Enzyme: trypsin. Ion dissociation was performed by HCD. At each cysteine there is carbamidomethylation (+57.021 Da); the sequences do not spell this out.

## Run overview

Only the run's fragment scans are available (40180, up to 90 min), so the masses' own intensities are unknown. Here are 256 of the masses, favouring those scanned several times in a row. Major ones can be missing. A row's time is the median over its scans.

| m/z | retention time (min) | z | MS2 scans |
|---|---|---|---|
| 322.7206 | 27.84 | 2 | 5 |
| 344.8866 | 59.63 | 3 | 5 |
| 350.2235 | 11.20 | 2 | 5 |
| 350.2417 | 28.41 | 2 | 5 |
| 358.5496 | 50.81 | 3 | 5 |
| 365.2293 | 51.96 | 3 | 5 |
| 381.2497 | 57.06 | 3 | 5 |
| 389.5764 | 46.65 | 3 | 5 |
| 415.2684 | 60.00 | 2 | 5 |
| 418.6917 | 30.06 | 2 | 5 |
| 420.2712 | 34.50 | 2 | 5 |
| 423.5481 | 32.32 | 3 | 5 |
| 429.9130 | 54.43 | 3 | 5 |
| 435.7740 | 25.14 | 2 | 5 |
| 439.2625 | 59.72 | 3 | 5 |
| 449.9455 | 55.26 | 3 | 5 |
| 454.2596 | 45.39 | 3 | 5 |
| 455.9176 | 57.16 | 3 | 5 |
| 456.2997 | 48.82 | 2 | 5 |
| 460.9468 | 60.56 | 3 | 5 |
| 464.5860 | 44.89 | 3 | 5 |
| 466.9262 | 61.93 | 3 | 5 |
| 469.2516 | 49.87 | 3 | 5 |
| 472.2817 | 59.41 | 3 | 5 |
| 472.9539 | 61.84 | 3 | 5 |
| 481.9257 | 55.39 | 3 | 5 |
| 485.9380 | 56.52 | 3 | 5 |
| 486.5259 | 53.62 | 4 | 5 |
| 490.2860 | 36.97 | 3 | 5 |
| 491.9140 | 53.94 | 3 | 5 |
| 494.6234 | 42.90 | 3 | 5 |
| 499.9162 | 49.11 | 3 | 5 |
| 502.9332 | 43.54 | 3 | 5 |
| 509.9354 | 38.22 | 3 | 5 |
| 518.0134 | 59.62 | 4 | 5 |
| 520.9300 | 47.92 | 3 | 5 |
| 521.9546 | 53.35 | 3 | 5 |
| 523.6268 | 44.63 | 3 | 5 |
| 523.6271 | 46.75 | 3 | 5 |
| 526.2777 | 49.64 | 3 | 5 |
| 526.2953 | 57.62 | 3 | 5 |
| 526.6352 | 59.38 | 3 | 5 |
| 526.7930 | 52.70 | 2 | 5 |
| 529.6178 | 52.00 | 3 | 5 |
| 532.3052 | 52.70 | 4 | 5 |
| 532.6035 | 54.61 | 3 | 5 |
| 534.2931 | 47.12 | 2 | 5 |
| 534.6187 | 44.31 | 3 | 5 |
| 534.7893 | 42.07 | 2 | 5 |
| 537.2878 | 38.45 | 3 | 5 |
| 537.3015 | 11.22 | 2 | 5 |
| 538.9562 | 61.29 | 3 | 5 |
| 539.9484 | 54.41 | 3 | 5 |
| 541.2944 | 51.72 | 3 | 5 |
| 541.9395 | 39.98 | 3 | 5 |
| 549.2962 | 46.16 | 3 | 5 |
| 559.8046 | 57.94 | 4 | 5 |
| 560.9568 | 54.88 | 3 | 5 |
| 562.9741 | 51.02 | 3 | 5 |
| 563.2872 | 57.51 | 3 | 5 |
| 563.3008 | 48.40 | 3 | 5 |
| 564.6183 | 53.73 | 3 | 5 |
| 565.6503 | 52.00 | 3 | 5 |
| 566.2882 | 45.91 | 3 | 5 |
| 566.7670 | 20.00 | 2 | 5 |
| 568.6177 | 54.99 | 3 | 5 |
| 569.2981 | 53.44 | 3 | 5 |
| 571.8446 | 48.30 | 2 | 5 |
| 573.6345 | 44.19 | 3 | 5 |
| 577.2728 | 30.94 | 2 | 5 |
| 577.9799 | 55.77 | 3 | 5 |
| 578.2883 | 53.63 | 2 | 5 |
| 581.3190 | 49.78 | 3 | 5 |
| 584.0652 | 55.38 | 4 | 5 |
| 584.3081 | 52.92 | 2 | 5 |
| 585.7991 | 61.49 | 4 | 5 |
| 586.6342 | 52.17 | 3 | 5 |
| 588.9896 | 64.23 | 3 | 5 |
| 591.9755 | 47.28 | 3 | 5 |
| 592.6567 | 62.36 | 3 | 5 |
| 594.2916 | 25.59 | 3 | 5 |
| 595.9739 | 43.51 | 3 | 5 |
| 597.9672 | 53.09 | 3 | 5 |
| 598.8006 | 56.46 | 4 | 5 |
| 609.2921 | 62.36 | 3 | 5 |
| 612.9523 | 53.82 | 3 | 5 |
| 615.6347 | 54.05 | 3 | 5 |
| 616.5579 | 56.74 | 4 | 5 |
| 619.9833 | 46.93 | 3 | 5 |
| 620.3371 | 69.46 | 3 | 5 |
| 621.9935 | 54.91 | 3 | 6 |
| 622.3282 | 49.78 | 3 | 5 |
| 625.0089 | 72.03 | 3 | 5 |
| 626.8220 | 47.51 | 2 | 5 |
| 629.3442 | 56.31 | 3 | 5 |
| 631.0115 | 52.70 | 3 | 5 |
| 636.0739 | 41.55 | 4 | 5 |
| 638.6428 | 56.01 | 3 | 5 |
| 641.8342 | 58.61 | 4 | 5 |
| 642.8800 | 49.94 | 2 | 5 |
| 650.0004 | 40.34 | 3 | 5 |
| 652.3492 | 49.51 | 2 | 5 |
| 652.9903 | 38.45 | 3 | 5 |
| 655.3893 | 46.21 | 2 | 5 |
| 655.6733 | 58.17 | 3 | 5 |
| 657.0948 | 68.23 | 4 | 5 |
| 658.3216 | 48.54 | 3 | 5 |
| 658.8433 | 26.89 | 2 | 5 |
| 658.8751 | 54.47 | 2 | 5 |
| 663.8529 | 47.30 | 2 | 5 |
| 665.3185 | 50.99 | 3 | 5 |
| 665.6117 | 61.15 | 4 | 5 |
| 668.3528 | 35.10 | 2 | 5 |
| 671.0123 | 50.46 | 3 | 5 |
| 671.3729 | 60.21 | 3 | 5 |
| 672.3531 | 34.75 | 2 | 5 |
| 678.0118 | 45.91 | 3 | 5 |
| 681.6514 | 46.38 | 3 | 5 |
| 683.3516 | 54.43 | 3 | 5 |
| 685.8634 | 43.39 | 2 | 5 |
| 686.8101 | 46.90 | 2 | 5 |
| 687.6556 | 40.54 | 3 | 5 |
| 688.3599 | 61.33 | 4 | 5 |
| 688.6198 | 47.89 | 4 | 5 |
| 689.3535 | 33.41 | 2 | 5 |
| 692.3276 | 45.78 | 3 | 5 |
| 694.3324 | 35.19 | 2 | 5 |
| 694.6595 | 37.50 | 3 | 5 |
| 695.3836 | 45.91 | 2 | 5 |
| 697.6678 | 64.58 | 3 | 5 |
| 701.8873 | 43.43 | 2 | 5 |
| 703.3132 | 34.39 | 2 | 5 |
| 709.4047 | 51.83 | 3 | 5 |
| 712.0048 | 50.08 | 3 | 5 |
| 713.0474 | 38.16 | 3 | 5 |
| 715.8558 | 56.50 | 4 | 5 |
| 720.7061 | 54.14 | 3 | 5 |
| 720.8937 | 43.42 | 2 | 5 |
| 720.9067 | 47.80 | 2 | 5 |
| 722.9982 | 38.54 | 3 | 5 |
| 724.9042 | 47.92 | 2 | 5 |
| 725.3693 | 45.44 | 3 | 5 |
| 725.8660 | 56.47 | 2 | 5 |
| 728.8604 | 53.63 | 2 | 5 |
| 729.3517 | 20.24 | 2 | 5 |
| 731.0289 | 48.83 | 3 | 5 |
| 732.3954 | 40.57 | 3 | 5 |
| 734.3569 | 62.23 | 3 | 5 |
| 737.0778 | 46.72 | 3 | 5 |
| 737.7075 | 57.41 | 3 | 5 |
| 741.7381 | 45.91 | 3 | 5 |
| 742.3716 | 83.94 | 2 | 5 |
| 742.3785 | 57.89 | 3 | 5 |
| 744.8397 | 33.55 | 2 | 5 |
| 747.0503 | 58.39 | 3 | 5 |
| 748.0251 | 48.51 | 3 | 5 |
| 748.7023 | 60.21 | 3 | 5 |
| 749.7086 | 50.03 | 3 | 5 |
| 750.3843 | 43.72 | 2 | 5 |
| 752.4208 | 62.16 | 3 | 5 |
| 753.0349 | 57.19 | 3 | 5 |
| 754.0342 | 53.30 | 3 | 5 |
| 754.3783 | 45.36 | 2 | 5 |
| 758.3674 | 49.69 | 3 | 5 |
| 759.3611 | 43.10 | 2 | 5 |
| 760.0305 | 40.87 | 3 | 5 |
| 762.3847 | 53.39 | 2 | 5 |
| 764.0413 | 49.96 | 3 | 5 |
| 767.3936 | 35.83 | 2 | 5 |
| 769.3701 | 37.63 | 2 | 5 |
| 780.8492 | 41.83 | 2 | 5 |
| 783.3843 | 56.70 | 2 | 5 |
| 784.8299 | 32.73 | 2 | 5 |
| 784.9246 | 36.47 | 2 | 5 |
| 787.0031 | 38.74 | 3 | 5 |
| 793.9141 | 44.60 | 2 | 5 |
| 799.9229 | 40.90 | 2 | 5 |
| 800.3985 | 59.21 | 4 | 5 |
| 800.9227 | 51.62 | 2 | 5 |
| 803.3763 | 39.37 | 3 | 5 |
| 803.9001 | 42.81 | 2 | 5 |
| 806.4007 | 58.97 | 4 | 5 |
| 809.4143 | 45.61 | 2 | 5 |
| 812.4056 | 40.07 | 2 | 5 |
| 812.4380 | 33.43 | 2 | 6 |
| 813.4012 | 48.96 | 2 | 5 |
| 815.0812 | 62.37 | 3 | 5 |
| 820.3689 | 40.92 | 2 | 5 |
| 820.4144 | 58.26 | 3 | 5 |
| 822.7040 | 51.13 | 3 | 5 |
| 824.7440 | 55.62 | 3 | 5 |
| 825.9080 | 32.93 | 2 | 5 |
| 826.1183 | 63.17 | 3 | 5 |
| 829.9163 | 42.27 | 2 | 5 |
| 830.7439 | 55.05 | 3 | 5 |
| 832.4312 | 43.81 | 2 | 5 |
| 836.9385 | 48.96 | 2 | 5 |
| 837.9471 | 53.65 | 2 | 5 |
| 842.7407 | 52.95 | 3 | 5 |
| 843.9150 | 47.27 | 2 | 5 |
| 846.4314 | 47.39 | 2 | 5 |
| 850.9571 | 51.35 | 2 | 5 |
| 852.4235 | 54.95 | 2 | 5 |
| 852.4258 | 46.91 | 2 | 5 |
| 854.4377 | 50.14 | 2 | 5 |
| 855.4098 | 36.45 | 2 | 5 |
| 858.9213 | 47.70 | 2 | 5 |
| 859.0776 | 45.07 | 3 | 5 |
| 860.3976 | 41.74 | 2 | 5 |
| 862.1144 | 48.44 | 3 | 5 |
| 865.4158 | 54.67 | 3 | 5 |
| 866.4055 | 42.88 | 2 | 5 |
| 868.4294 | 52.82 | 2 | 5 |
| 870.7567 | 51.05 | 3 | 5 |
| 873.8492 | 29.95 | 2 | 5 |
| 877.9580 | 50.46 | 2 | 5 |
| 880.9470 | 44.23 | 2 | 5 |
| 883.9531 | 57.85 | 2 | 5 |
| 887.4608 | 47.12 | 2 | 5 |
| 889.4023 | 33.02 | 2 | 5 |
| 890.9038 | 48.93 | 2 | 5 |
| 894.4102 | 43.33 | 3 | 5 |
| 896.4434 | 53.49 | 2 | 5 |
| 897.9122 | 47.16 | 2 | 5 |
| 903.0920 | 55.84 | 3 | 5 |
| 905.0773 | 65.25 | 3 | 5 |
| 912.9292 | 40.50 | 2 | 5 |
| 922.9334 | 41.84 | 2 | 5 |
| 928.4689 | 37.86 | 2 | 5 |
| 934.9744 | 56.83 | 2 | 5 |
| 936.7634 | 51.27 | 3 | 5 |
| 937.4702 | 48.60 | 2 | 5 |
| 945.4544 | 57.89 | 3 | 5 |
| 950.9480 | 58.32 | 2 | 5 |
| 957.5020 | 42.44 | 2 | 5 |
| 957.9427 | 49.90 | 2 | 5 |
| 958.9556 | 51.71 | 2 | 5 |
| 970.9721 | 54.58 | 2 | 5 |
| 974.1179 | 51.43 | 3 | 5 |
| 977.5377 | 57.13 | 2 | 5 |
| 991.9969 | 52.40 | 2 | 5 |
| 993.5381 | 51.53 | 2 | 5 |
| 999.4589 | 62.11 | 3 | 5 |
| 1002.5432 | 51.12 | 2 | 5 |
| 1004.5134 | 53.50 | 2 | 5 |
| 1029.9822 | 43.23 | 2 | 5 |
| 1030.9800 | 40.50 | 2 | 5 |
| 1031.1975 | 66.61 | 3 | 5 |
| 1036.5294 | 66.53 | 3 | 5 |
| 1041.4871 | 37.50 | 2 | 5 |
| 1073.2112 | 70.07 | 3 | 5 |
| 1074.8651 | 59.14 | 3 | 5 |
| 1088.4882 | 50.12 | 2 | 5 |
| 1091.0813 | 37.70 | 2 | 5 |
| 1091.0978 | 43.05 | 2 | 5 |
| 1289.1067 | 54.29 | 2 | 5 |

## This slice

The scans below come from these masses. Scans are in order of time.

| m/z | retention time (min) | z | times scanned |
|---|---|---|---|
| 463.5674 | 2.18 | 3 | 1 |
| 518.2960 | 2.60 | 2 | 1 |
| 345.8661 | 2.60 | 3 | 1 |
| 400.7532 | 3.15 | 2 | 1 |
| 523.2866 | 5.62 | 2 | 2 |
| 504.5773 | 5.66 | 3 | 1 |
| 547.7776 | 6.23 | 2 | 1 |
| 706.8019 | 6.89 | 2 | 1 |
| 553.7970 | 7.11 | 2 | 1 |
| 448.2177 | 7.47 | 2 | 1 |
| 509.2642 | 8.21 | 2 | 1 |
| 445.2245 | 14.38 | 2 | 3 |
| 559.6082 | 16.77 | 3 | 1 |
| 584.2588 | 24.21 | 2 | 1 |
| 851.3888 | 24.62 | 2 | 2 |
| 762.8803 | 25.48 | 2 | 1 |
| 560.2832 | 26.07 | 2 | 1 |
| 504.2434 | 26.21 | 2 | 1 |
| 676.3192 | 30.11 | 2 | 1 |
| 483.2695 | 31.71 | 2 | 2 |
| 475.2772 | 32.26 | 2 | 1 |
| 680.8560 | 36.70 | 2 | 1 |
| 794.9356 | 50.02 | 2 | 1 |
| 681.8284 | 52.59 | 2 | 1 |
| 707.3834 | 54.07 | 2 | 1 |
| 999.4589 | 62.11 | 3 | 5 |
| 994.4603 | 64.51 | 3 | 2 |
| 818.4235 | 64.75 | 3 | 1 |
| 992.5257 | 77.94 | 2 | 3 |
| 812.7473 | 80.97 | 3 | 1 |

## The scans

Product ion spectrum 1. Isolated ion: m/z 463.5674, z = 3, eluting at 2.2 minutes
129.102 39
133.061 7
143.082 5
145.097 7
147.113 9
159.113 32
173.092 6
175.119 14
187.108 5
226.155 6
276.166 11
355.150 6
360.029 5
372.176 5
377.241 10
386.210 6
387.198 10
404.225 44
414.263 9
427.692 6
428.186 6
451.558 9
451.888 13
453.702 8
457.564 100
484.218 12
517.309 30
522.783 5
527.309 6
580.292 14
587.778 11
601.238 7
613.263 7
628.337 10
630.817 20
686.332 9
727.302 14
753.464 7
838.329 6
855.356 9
Explained peaks:
  175.119 y1
  276.166 y2
  404.225 y3
  517.309 y4
  522.783 y8^2+
  580.292 y9^2+
  630.817 y10^2+
  386.210 y3-H2O
  387.198 y3-NH3
  628.337 y5-NH3
  484.218 b4-NH3
  613.263 b5-NH3
  727.302 b6-NH3
  855.356 b7-NH3
  427.692 b7-H2O^2+
  428.186 b7-NH3^2+
  457.564 precursor-H2O^3+
Leading candidate: QTDRENQLQTR (0.99)

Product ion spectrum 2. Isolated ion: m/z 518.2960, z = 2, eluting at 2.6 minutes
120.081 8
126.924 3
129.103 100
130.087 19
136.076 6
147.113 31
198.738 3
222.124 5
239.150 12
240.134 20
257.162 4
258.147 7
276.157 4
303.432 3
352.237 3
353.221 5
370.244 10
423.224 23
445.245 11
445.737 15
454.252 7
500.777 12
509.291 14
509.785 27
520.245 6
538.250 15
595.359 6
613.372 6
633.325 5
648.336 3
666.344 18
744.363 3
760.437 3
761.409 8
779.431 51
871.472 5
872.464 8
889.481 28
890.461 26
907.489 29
Explained peaks:
  147.113 y1
  276.157 y2
  423.224 y3
  538.250 y4
  666.344 y5
  779.431 y6
  907.489 y7
  454.252 y7^2+
  257.162 b2
  370.244 b3
  613.372 b5
  760.437 b6
  889.481 b7
  445.245 b7^2+
  129.103 y1-H2O
  130.087 y1-NH3
  258.147 y2-H2O
  520.245 y4-H2O
  648.336 y5-H2O
  761.409 y6-H2O
  890.461 y7-NH3
  445.737 y7-NH3^2+
  239.150 b2-H2O
  240.134 b2-NH3
  352.237 b3-H2O
  353.221 b3-NH3
  595.359 b5-H2O
  871.472 b7-H2O
  872.464 b7-NH3
  509.291 precursor-H2O^2+
  509.785 precursor-NH3^2+
  120.081 imm(F)
Leading candidate: KQIKDFEK (0.99)

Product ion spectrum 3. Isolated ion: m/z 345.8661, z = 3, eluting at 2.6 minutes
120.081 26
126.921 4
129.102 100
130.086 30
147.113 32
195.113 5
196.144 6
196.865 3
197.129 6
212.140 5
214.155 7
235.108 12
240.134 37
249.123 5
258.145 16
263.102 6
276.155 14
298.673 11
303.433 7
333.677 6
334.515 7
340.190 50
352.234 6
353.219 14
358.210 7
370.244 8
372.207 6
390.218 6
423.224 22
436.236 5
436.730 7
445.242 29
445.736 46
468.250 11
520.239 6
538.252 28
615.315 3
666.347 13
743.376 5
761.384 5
The same neutral mass as scan 2, at another charge and at about the same time. Shared peaks include that scan's b3, b7^2+, y1, y2, y3, y4 and y5.
Explained peaks:
  147.113 y1
  276.155 y2
  423.224 y3
  538.252 y4
  666.347 y5
  333.677 y5^2+
  390.218 y6^2+
  370.244 b3
  445.242 b7^2+
  129.102 y1-H2O
  130.086 y1-NH3
  258.145 y2-H2O
  520.239 y4-H2O
  445.736 y7-NH3^2+
  240.134 b2-NH3
  120.081 b2-H2O^2+
  352.234 b3-H2O
  353.219 b3-NH3
  298.673 b5-NH3^2+
  372.207 b6-NH3^2+
  436.236 b7-H2O^2+
  436.730 b7-NH3^2+
  340.190 precursor-NH3^3+
  235.108 internal DF-CO
  263.102 internal DF
Leading candidate: KQIKDFEK (0.99)

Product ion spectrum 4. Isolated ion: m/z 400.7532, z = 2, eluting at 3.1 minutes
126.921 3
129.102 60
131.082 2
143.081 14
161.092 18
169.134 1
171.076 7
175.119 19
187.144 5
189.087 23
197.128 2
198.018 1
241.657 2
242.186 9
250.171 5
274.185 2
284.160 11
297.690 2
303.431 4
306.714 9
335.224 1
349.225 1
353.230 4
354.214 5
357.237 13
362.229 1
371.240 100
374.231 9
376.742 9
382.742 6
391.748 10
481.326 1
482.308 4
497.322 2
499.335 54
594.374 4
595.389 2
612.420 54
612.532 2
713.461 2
Explained peaks:
  175.119 y1
  274.185 y2
  371.240 y3
  499.335 y4
  250.171 y4^2+
  612.420 y5
  306.714 y5^2+
  713.461 y6
  357.237 y6^2+
  189.087 b2
  353.230 y3-H2O
  354.214 y3-NH3
  481.326 y4-H2O
  482.308 y4-NH3
  241.657 y4-NH3^2+
  595.389 y5-NH3
  171.076 b2-H2O
  284.160 b3-H2O
  161.092 a2
  391.748 precursor-H2O^2+
  169.134 internal PV-CO
  197.128 internal PV
  242.186 internal LK
Leading candidate: STLKPVR (0.99)

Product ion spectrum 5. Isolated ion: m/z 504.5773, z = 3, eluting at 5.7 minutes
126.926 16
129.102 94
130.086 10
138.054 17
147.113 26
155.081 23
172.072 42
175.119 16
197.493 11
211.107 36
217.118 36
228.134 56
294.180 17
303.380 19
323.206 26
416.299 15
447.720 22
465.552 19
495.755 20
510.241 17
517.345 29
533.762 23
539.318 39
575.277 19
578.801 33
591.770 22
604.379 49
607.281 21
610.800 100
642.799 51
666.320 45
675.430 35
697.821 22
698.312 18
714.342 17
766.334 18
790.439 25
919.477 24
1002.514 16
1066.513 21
Explained peaks:
  147.113 y1
  416.299 y3
  517.345 y4
  604.379 y5
  790.439 y7
  919.477 y8
  1066.513 y9
  533.762 y9^2+
  607.281 y10^2+
  642.799 y11^2+
  228.134 b2
  129.102 y1-H2O
  130.086 y1-NH3
  294.180 y5-NH3^2+
  1002.514 y9-CH4SO
  575.277 y10-CH4SO^2+
  610.800 y11-CH4SO^2+
  697.821 y12-H2O^2+
  698.312 y12-NH3^2+
  211.107 b2-NH3
Leading candidate: VQAM(ox)M(ox)EDASTIRK (0.99)

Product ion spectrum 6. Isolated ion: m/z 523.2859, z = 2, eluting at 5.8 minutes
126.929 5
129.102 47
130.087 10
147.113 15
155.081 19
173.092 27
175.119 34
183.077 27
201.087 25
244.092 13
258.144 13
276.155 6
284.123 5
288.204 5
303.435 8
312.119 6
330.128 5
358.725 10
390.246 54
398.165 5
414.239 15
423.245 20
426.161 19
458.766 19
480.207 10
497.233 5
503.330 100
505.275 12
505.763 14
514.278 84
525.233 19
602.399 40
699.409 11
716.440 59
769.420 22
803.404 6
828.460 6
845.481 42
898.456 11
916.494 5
Explained peaks:
  175.119 y1
  390.246 y3
  503.330 y4
  602.399 y5
  716.440 y6
  358.725 y6^2+
  845.481 y7
  423.245 y7^2+
  458.766 y8^2+
  201.087 b2
  330.128 b3
  699.409 y6-NH3
  828.460 y7-NH3
  414.239 y7-H2O^2+
  183.077 b2-H2O
  312.119 b3-H2O
  426.161 b4-H2O
  525.233 b5-H2O
  173.092 a2
  514.278 precursor-H2O^2+
  244.092 internal EN
Leading candidate: EAENVLSKR (0.99)

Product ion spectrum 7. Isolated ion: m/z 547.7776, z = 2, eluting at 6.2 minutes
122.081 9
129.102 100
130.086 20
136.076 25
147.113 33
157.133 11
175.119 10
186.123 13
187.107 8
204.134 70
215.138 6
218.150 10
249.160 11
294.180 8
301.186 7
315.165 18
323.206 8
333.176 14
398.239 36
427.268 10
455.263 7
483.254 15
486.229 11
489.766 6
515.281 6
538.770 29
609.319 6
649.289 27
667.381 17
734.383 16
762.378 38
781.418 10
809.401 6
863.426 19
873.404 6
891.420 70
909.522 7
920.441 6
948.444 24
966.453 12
Explained peaks:
  147.113 y1
  204.134 y2
  333.176 y3
  609.319 y5
  809.401 y7
  483.254 y8^2+
  486.229 b4
  649.289 b5
  762.378 b6
  891.420 b7
  948.444 b8
  129.102 y1-H2O
  130.086 y1-NH3
  186.123 y2-H2O
  187.107 y2-NH3
  315.165 y3-H2O
  873.404 b7-H2O
  734.383 a6
  863.426 a7
  920.441 a8
  538.770 precursor-H2O^2+
  136.076 imm(Y)
Leading candidate: ERAEYLEGK (0.99)

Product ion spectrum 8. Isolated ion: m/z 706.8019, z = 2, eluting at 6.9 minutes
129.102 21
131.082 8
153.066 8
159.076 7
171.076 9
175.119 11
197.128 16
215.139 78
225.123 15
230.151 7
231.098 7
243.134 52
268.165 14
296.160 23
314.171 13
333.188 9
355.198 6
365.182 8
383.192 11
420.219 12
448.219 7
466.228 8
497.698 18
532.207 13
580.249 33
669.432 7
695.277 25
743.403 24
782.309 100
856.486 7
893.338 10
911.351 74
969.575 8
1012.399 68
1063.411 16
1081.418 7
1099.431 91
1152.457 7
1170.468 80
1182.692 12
Explained peaks:
  175.119 y1
  333.188 y3
  420.219 y4
  580.249 y5
  695.277 y6
  782.309 y7
  911.351 y8
  1012.399 y9
  1099.431 y10
  1170.468 y11
  243.134 b2
  314.171 b3
  893.338 y8-H2O
  497.698 y9-H2O^2+
  1081.418 y10-H2O
  1152.457 y11-H2O
  225.123 b2-H2O
  296.160 b3-H2O
  383.192 b4-H2O
  215.139 a2
  131.082 internal AS-CO
  159.076 internal AS
  231.098 internal TE
Leading candidate: ELASTESDCSSAR (0.99)
Likely interfering peptide: TKGGVLLPEKGQGK (2+), giving b2 230.151, b7 669.432, y7 743.403, y8 856.486, y9 969.575

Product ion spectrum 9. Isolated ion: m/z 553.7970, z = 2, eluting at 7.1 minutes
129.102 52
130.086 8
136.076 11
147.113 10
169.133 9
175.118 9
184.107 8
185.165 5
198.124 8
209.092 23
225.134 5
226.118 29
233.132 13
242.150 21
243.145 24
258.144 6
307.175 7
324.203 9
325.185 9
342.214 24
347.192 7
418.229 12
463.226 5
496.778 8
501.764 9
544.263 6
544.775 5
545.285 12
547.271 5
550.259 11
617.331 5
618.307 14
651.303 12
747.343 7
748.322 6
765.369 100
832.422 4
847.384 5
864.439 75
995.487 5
Explained peaks:
  147.113 y1
  347.192 y3
  418.229 y4
  547.271 y5
  618.307 y6
  765.369 y7
  864.439 y8
  496.778 y9^2+
  243.145 b2
  342.214 b3
  129.102 y1-H2O
  130.086 y1-NH3
  258.144 y2-H2O
  225.134 b2-H2O
  226.118 b2-NH3
  324.203 b3-H2O
  325.185 b3-NH3
  545.285 precursor-NH3^2+
Leading candidate: NKVFAEAAEK (0.99)

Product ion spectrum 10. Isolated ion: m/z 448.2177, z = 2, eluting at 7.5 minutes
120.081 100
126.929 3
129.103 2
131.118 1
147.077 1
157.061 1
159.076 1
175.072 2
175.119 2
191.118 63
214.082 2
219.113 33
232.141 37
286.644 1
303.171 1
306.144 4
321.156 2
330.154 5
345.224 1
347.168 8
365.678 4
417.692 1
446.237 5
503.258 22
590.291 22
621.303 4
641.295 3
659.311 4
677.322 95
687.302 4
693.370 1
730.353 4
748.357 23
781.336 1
Explained peaks:
  175.119 y1
  232.141 y2
  347.168 y3
  446.237 y4
  503.258 y5
  590.291 y6
  677.322 y7
  748.357 y8
  219.113 b2
  306.144 b3
  286.644 y6-H2O^2+
  659.311 y7-H2O
  730.353 y8-H2O
  365.678 y8-H2O^2+
  191.118 a2
  147.077 internal SS-CO
  157.061 internal SS-H2O
  159.076 internal AS
  175.072 internal SS
  120.081 imm(F)
Leading candidate: FASSGVDGR (0.99)

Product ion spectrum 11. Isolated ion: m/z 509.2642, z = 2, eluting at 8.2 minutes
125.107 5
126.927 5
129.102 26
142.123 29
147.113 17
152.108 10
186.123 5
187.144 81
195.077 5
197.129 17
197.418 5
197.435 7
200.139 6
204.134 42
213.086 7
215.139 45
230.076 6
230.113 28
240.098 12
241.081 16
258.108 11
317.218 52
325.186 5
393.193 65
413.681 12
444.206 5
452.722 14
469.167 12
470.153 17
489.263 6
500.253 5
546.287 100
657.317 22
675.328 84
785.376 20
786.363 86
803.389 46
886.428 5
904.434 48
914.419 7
Explained peaks:
  147.113 y1
  204.134 y2
  317.218 y3
  489.263 y5
  546.287 y6
  675.328 y7
  803.389 y8
  904.434 y9
  452.722 y9^2+
  215.139 b2
  129.102 y1-H2O
  186.123 y2-H2O
  657.317 y7-H2O
  785.376 y8-H2O
  786.363 y8-NH3
  393.193 y8-H2O^2+
  886.428 y9-H2O
  444.206 y9-NH3^2+
  197.129 b2-H2O
  325.186 b3-H2O
  187.144 a2
  500.253 precursor-H2O^2+
  230.076 internal GGD
  230.113 internal TQ
  240.098 internal QE-H2O
  258.108 internal QE
Leading candidate: LTQEGGDLGK (0.99)

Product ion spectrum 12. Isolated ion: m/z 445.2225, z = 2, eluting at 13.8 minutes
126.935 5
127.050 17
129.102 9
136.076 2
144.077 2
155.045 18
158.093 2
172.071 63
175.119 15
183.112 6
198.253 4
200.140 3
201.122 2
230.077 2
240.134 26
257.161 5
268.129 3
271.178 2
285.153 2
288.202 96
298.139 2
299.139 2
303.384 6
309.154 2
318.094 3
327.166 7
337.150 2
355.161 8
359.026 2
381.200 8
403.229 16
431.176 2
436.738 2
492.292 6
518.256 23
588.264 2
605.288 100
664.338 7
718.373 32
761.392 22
Explained peaks:
  175.119 y1
  288.202 y2
  403.229 y3
  518.256 y4
  605.288 y5
  718.373 y6
  172.071 b2
  285.153 b3
  158.093 y1-NH3
  271.178 y2-NH3
  588.264 y5-NH3
  155.045 b2-NH3
  268.129 b3-NH3
  355.161 b4-NH3
  144.077 a2
  257.161 a3
  183.112 internal IS-H2O
  201.122 internal IS
  318.094 internal SDD
  431.176 internal ISDD
Leading candidate: GNISDDIR (0.99)

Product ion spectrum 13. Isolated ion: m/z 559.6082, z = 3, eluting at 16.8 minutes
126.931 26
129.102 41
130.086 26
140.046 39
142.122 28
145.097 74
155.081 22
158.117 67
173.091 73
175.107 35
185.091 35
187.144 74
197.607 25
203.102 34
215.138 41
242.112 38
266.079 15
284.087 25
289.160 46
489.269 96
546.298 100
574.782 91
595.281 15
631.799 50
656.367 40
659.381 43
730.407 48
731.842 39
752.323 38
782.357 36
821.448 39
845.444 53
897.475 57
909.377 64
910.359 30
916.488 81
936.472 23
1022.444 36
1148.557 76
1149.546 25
Explained peaks:
  489.269 y5
  821.448 y8
  936.472 y9
  1148.557 y11
  574.782 y11^2+
  631.799 y12^2+
  731.842 y14^2+
  782.357 y15^2+
  215.138 b2
  129.102 y1-H2O
  130.086 y1-NH3
  187.144 a2
Leading candidate: ITAENPDDGFKPTSGK (0.90)

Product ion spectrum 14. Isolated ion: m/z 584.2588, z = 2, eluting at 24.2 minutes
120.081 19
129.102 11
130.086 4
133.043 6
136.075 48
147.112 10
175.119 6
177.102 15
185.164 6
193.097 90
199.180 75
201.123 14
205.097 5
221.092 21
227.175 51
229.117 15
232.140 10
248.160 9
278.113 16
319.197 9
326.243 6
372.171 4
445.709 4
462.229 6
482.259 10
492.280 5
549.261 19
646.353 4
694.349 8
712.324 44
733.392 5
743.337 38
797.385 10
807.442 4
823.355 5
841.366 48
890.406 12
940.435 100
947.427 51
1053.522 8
Explained peaks:
  147.112 y1
  248.160 y2
  319.197 y3
  482.259 y4
  743.337 y6
  372.171 y6^2+
  890.406 y7
  445.709 y7^2+
  947.427 y8
  221.092 b2
  278.113 b3
  129.102 y1-H2O
  130.086 y1-NH3
  193.097 a2
  177.102 internal GF-CO
  205.097 internal GF
  120.081 imm(F)
  133.043 imm(C(cam))
  136.075 imm(Y)
Leading candidate: GYGFCTYATK (0.99)

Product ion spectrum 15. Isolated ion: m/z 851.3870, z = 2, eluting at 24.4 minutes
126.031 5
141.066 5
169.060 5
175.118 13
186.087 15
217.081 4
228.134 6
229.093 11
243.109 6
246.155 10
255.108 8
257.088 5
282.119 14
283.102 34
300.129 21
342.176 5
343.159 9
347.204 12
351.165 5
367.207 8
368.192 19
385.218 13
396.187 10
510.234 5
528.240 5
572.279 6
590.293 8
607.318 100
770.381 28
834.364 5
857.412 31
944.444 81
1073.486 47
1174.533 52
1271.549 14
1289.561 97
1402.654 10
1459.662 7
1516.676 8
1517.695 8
Explained peaks: no ion series assigned
Leading candidate: unknown

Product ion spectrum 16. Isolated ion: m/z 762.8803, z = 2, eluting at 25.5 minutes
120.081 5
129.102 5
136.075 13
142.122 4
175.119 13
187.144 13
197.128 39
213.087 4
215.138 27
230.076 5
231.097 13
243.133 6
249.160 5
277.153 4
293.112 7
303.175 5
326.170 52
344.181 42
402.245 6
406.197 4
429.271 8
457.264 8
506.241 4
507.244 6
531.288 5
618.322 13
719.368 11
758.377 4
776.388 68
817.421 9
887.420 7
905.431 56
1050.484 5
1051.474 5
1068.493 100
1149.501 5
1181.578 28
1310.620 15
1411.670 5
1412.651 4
Explained peaks:
  175.119 y1
  303.175 y2
  402.245 y3
  531.288 y4
  618.322 y5
  719.368 y6
  776.388 y7
  905.431 y8
  1068.493 y9
  1181.578 y10
  1310.620 y11
  1411.670 y12
  215.138 b2
  344.181 b3
  457.264 b4
  758.377 y7-H2O
  887.420 y8-H2O
  1050.484 y9-H2O
  1051.474 y9-NH3
  197.128 b2-H2O
  326.170 b3-H2O
  187.144 a2
  429.271 a4
  213.087 internal TE-H2O
  231.097 internal TE
  243.133 internal EI
  249.160 internal IY-CO
  277.153 internal IY
  293.112 internal YE
  406.197 internal EIY
  507.244 internal TEIY
  136.075 imm(Y)
Leading candidate: ITEIYEGTSEVQR (0.99)

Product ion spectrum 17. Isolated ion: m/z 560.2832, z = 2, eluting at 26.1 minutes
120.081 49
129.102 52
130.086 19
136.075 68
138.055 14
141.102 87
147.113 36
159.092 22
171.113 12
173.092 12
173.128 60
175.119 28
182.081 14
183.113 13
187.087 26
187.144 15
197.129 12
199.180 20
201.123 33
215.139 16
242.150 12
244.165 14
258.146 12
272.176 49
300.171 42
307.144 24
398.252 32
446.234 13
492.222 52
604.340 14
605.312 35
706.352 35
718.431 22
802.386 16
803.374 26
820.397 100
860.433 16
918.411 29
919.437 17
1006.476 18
Explained peaks:
  147.113 y1
  307.144 y2
  492.222 y4
  605.312 y5
  706.352 y6
  820.397 y7
  1006.476 y8
  300.171 b2
  129.102 y1-H2O
  130.086 y1-NH3
  802.386 y7-H2O
  803.374 y7-NH3
  272.176 a2
  159.092 imm(W)
Leading candidate: LWNTLGQCK (0.99)

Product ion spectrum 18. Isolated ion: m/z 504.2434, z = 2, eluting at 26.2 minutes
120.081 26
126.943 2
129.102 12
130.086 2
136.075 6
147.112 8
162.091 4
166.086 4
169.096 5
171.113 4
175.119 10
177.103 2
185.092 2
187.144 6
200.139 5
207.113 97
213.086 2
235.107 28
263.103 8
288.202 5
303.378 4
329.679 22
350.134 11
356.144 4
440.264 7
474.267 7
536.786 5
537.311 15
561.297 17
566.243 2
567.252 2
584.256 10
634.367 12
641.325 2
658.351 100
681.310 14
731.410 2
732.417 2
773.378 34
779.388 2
Explained peaks:
  175.119 y1
  474.267 y4
  561.297 y5
  658.351 y6
  329.679 y6^2+
  773.378 y7
  235.107 b2
  350.134 b3
  641.325 y6-NH3
  207.113 a2
  171.113 internal GL
  185.092 internal PS
  213.086 internal DP
  263.103 internal FD
  120.081 imm(F)
Leading candidate: SFDPSGLER (0.99)

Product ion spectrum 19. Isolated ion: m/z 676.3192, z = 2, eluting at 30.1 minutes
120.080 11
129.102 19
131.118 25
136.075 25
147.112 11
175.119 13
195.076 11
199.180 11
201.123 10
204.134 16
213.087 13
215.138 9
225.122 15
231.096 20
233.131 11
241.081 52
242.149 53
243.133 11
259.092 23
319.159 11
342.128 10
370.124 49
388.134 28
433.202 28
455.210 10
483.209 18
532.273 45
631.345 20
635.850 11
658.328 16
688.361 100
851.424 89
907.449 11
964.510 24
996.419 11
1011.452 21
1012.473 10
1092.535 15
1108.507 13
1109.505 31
Explained peaks:
  147.112 y1
  204.134 y2
  319.159 y3
  433.202 y4
  532.273 y5
  631.345 y6
  688.361 y7
  851.424 y8
  964.510 y9
  259.092 b2
  388.134 b3
  129.102 y1-H2O
  241.081 b2-H2O
  370.124 b3-H2O
  483.209 b4-H2O
  231.096 a2
  215.138 internal EL-CO
  225.122 internal EL-H2O
  243.133 internal EL
  136.075 imm(Y)
Leading candidate: EEELYGVVNDGK (0.99)

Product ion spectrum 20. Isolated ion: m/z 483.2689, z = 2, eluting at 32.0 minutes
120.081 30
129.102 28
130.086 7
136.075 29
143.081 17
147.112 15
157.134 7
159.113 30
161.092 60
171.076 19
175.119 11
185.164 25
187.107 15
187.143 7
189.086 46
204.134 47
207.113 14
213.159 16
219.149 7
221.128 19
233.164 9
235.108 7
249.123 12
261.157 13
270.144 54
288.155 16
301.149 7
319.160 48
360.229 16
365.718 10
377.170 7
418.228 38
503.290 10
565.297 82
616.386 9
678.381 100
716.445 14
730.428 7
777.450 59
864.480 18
Explained peaks:
  147.112 y1
  204.134 y2
  319.160 y3
  418.228 y4
  565.297 y5
  678.381 y6
  777.450 y7
  864.480 y8
  189.086 b2
  288.155 b3
  129.102 y1-H2O
  130.086 y1-NH3
  187.107 y2-NH3
  301.149 y3-H2O
  171.076 b2-H2O
  270.144 b3-H2O
  161.092 a2
  185.164 internal VL-CO
  213.159 internal VL
  233.164 internal LF-CO
  261.157 internal LF
  360.229 internal VLF
  120.081 imm(F)
Leading candidate: TSVLFVDGK (0.99)

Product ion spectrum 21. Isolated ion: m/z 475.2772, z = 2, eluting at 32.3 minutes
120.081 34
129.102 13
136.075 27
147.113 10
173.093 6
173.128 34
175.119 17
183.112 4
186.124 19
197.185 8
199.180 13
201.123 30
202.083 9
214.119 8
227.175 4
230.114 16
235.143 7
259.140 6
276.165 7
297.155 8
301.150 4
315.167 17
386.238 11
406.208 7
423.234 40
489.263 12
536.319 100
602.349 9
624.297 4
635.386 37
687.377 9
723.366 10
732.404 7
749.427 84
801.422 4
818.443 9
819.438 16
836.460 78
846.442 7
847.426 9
Explained peaks:
  175.119 y1
  276.165 y2
  423.234 y3
  536.319 y4
  635.386 y5
  749.427 y6
  836.460 y7
  201.123 b2
  315.167 b3
  259.140 y2-NH3
  406.208 y3-NH3
  732.404 y6-NH3
  818.443 y7-H2O
  819.438 y7-NH3
  183.112 b2-H2O
  297.155 b3-H2O
  173.128 a2
  186.124 internal NV-CO
  202.083 internal SN
  214.119 internal NV
  301.150 internal SNV
  120.081 imm(F)
Leading candidate: LSNVLFTR (0.99)

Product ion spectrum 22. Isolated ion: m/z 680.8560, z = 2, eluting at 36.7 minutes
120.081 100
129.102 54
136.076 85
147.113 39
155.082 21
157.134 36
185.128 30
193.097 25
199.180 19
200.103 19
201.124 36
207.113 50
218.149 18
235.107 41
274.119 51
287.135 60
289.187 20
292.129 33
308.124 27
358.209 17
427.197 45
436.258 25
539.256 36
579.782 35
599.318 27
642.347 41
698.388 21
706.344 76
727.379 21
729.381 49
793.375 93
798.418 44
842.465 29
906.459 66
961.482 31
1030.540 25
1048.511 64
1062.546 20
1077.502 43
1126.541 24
Explained peaks:
  147.113 y1
  218.149 y2
  289.187 y3
  436.258 y4
  599.318 y5
  727.379 y6
  798.418 y7
  961.482 y8
  1048.511 y9
  185.128 b2
  129.102 y1-H2O
  201.124 y2-NH3
  579.782 y10-H2O^2+
  157.134 a2
  287.135 internal AQS
  120.081 imm(F)
  136.076 imm(Y)
Leading candidate: LAQSYAQYFAAK (0.90)

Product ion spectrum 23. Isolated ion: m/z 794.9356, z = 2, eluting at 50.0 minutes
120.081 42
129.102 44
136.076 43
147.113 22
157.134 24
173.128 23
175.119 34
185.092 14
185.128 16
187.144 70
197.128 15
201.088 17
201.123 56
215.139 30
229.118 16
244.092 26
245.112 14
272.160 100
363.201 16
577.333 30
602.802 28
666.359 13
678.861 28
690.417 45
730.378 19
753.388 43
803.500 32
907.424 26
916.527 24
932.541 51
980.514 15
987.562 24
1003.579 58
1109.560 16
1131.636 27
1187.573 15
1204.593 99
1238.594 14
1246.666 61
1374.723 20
Explained peaks:
  175.119 y1
  363.201 y3
  577.333 y5
  690.417 y6
  803.500 y7
  932.541 y8
  1003.579 y9
  1131.636 y10
  1246.666 y11
  1374.723 y12
  215.139 b2
  678.861 y12-H2O^2+
  197.128 b2-H2O
  187.144 a2
Leading candidate: TLQDQAEILTLTSR (0.90)

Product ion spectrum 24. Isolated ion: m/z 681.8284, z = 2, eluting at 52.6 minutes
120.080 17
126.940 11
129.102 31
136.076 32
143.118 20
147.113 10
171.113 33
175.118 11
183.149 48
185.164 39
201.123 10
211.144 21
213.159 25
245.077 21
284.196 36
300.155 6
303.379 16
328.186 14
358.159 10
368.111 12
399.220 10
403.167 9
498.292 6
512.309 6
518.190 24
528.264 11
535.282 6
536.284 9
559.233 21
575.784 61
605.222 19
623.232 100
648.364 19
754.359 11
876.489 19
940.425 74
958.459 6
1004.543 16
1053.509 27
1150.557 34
Explained peaks: no ion series assigned
Leading candidate: unassigned

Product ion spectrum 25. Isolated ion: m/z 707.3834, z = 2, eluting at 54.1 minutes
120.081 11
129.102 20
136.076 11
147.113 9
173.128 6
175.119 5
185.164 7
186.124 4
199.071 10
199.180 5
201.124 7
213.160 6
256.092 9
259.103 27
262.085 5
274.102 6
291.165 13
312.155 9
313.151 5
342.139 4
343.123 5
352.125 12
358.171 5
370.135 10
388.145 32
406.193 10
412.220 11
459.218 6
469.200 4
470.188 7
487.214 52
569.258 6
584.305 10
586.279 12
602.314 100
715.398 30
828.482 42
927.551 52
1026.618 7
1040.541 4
Explained peaks:
  147.113 y1
  291.165 y3
  406.193 y4
  602.314 y6
  715.398 y7
  828.482 y8
  927.551 y9
  1026.618 y10
  274.102 b3
  388.145 b4
  487.214 b5
  586.279 b6
  129.102 y1-H2O
  584.305 y6-H2O
  199.071 b2-H2O
  256.092 b3-H2O
  370.135 b4-H2O
  469.200 b5-H2O
  470.188 b5-NH3
  569.258 b6-NH3
  459.218 a5
  185.164 internal VI-CO
  213.160 internal VI
  259.103 internal SGN
  312.155 internal PVD
  358.171 internal SGNV
Leading candidate: (ac)-SSGNVVIIPVDGSK (0.99)

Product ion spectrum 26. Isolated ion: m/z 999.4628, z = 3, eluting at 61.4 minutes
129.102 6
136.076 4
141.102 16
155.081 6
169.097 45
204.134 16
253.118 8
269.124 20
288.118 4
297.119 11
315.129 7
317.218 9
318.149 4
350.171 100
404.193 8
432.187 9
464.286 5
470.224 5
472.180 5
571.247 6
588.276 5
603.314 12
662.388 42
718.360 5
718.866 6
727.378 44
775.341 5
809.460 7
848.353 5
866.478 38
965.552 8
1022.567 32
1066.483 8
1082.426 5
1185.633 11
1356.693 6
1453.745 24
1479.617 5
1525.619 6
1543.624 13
Explained peaks:
  204.134 y2
  317.218 y3
  464.286 y4
  662.388 y6
  809.460 y7
  866.478 y8
  965.552 y9
  1022.567 y10
  1185.633 y11
  1356.693 y13
  1453.745 y14
  727.378 y14^2+
  315.129 b3
  1543.624 b14
  129.102 y1-H2O
  718.866 y14-NH3^2+
  297.119 b3-H2O
  1479.617 b14-CH4SO
  1525.619 b14-H2O
  155.081 internal PG
  269.124 internal PGN
  288.118 internal ETG
  432.187 internal PGNY
  588.276 internal PGNYGV
  136.076 imm(Y)
Leading candidate: EGQFSM(ox)KDSTETGEPGNYGVGFPTFLGK (0.90)

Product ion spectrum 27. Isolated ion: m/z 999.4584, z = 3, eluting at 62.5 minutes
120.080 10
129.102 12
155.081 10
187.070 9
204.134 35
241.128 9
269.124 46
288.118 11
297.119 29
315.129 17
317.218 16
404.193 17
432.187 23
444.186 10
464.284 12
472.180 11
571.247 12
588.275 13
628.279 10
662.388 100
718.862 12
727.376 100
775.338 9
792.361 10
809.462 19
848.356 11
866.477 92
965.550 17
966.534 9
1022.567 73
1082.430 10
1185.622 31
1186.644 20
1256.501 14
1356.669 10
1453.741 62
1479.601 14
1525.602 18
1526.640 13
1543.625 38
Same precursor as scan 26. Shared peaks include that scan's y7, y8, y9, y10, y11, y13, y14 and y14^2+.
Explained peaks:
  204.134 y2
  317.218 y3
  464.284 y4
  662.388 y6
  809.462 y7
  866.477 y8
  965.550 y9
  1022.567 y10
  1185.622 y11
  1356.669 y13
  1453.741 y14
  727.376 y14^2+
  187.070 b2
  315.129 b3
  1256.501 b11
  1543.625 b14
  129.102 y1-H2O
  718.862 y14-NH3^2+
  297.119 b3-H2O
  444.186 b4-H2O
  1525.602 b14-H2O
  155.081 internal PG
  269.124 internal PGN
  288.118 internal ETG
  432.187 internal PGNY
  588.275 internal PGNYGV
  120.080 imm(F)
Leading candidate: EGQFSM(ox)KDSTETGEPGNYGVGFPTFLGK (0.99)

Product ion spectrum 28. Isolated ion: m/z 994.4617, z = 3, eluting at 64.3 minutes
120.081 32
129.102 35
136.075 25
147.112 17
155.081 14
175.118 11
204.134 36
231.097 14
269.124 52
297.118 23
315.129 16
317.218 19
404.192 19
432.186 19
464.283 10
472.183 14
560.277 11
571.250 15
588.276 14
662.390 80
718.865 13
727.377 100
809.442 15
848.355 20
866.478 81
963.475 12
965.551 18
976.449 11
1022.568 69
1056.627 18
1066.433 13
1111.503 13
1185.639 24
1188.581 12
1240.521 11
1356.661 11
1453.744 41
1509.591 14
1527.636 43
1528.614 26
Explained peaks:
  147.112 y1
  204.134 y2
  317.218 y3
  464.283 y4
  662.390 y6
  809.442 y7
  866.478 y8
  965.551 y9
  1022.568 y10
  1185.639 y11
  1453.744 y14
  727.377 y14^2+
  315.129 b3
  1240.521 b11
  1527.636 b14
  129.102 y1-H2O
  718.865 y14-NH3^2+
  297.118 b3-H2O
  1509.591 b14-H2O
  155.081 internal PG
  231.097 internal TE
  269.124 internal PGN
  432.186 internal PGNY
  588.276 internal PGNYGV
  120.081 imm(F)
  136.075 imm(Y)
Leading candidate: EGQFSMKDSTETGEPGNYGVGFPTFLGK as its M+1 isotope (0.90)

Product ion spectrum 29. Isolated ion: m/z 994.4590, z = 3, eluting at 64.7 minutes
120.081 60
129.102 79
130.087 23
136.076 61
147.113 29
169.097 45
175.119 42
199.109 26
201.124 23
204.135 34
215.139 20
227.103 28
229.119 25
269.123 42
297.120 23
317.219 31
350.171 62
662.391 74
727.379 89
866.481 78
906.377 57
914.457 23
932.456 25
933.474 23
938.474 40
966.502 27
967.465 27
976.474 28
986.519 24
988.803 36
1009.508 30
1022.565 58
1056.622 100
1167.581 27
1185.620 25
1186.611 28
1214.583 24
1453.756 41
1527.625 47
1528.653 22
Explained peaks:
  147.113 y1
  204.135 y2
  317.219 y3
  662.391 y6
  866.481 y8
  1022.565 y10
  1185.620 y11
  1453.756 y14
  727.379 y14^2+
  1527.625 b14
  129.102 y1-H2O
  130.087 y1-NH3
  297.120 b3-H2O
  906.377 b8-NH3
  199.109 internal PT
  227.103 internal EP
  269.123 internal PGN
  120.081 imm(F)
  136.076 imm(Y)
Leading candidate: EGQFSMKDSTETGEPGNYGVGFPTFLGK as its M+1 isotope (0.90)

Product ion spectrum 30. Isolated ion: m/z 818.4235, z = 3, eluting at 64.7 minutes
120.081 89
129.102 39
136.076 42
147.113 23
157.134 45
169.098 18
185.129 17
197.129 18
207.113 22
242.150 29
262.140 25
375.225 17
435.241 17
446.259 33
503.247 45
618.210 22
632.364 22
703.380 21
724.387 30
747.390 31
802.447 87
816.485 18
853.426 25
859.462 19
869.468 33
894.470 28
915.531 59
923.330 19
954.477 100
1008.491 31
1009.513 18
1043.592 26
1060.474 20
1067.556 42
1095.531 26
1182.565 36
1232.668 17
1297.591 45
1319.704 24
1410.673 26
Explained peaks:
  147.113 y1
  262.140 y2
  375.225 y3
  446.259 y4
  632.364 y6
  747.390 y7
  894.470 y8
  1008.491 y9
  1095.531 y10
  1182.565 y11
  1297.591 y12
  1410.673 y13
  185.129 b2
  703.380 b6
  802.447 b7
  915.531 b8
  1043.592 b9
  129.102 y1-H2O
  157.134 a2
  242.150 internal IQ
  120.081 imm(F)
Leading candidate: AIFKENVIQLDSSNFDSVALDK (0.99)

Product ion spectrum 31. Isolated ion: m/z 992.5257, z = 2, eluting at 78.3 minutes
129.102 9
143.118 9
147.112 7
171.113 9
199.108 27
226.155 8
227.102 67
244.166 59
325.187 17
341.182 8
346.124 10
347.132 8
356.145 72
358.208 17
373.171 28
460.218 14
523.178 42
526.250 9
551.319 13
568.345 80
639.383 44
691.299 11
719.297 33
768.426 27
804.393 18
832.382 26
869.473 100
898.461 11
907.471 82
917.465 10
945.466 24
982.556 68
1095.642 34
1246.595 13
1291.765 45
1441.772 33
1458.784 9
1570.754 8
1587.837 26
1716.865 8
Explained peaks: no ion series assigned
Leading candidate: unassigned

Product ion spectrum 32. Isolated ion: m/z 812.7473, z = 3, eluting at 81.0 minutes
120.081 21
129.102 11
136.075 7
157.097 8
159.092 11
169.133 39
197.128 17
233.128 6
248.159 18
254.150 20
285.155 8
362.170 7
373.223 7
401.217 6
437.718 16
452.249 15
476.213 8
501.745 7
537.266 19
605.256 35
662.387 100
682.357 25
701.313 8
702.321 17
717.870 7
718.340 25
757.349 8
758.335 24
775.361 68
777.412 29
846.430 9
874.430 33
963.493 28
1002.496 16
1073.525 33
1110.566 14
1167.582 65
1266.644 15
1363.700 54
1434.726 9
Explained peaks:
  248.159 y2
  452.249 y4
  662.387 y6
  777.412 y7
  963.493 y8
  1110.566 y9
  1167.582 y10
  1266.644 y11
  1363.700 y12
  682.357 y12^2+
  1434.726 y13
  717.870 y13^2+
  362.170 b3
  476.213 b4
  605.256 b5
  718.340 b6
  775.361 b7
  874.430 b8
  1002.496 b9
  1073.525 b10
  129.102 y1-H2O
  701.313 b6-NH3
  757.349 b7-H2O
  758.335 b7-NH3
  846.430 a8
  157.097 internal GV
  169.133 internal PV-CO
  197.128 internal PV
  254.150 internal PVG
  285.155 internal GVQ
  401.217 internal PVGF
  702.321 internal PVGFWD
  120.081 imm(F)
  159.092 imm(W)
Leading candidate: AFE(me)NELGVQAPVGFWDPLGFTK (0.55)

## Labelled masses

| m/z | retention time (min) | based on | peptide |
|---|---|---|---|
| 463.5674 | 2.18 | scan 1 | QTDRENQLQTR |
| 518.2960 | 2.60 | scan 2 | KQIKDFEK |
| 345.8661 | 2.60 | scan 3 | KQIKDFEK |
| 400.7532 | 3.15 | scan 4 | STLKPVR |
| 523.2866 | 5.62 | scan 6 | EAENVLSKR |
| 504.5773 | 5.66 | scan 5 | VQAM(ox)M(ox)EDASTIRK |
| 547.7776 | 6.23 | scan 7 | ERAEYLEGK |
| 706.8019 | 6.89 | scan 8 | ELASTESDCSSAR |
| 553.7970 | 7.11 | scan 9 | NKVFAEAAEK |
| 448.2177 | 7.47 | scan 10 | FASSGVDGR |
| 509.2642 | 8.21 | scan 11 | LTQEGGDLGK |
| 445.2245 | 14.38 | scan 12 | GNISDDIR |
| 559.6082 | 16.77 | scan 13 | ITAENPDDGFKPTSGK |
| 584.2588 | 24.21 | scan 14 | GYGFCTYATK |
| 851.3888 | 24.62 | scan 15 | unassigned |
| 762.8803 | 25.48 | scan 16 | ITEIYEGTSEVQR |
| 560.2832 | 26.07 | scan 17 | LWNTLGQCK |
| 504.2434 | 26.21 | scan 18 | SFDPSGLER |
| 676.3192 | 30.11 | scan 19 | EEELYGVVNDGK |
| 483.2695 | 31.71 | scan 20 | TSVLFVDGK |
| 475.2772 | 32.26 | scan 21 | LSNVLFTR |
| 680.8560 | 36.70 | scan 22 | LAQSYAQYFAAK |
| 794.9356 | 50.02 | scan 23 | TLQDQAEILTLTSR |
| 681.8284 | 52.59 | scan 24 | unassigned |
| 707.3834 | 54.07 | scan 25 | (ac)-SSGNVVIIPVDGSK |
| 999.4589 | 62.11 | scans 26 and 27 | EGQFSM(ox)KDSTETGEPGNYGVGFPTFLGK |
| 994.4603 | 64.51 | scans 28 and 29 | EGQFSMKDSTETGEPGNYGVGFPTFLGK as its M+1 isotope |
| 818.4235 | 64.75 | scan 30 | AIFKENVIQLDSSNFDSVALDK |
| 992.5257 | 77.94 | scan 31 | unassigned |
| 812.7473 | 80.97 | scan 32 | AFE(me)NELGVQAPVGFWDPLGFTK (uncertain) |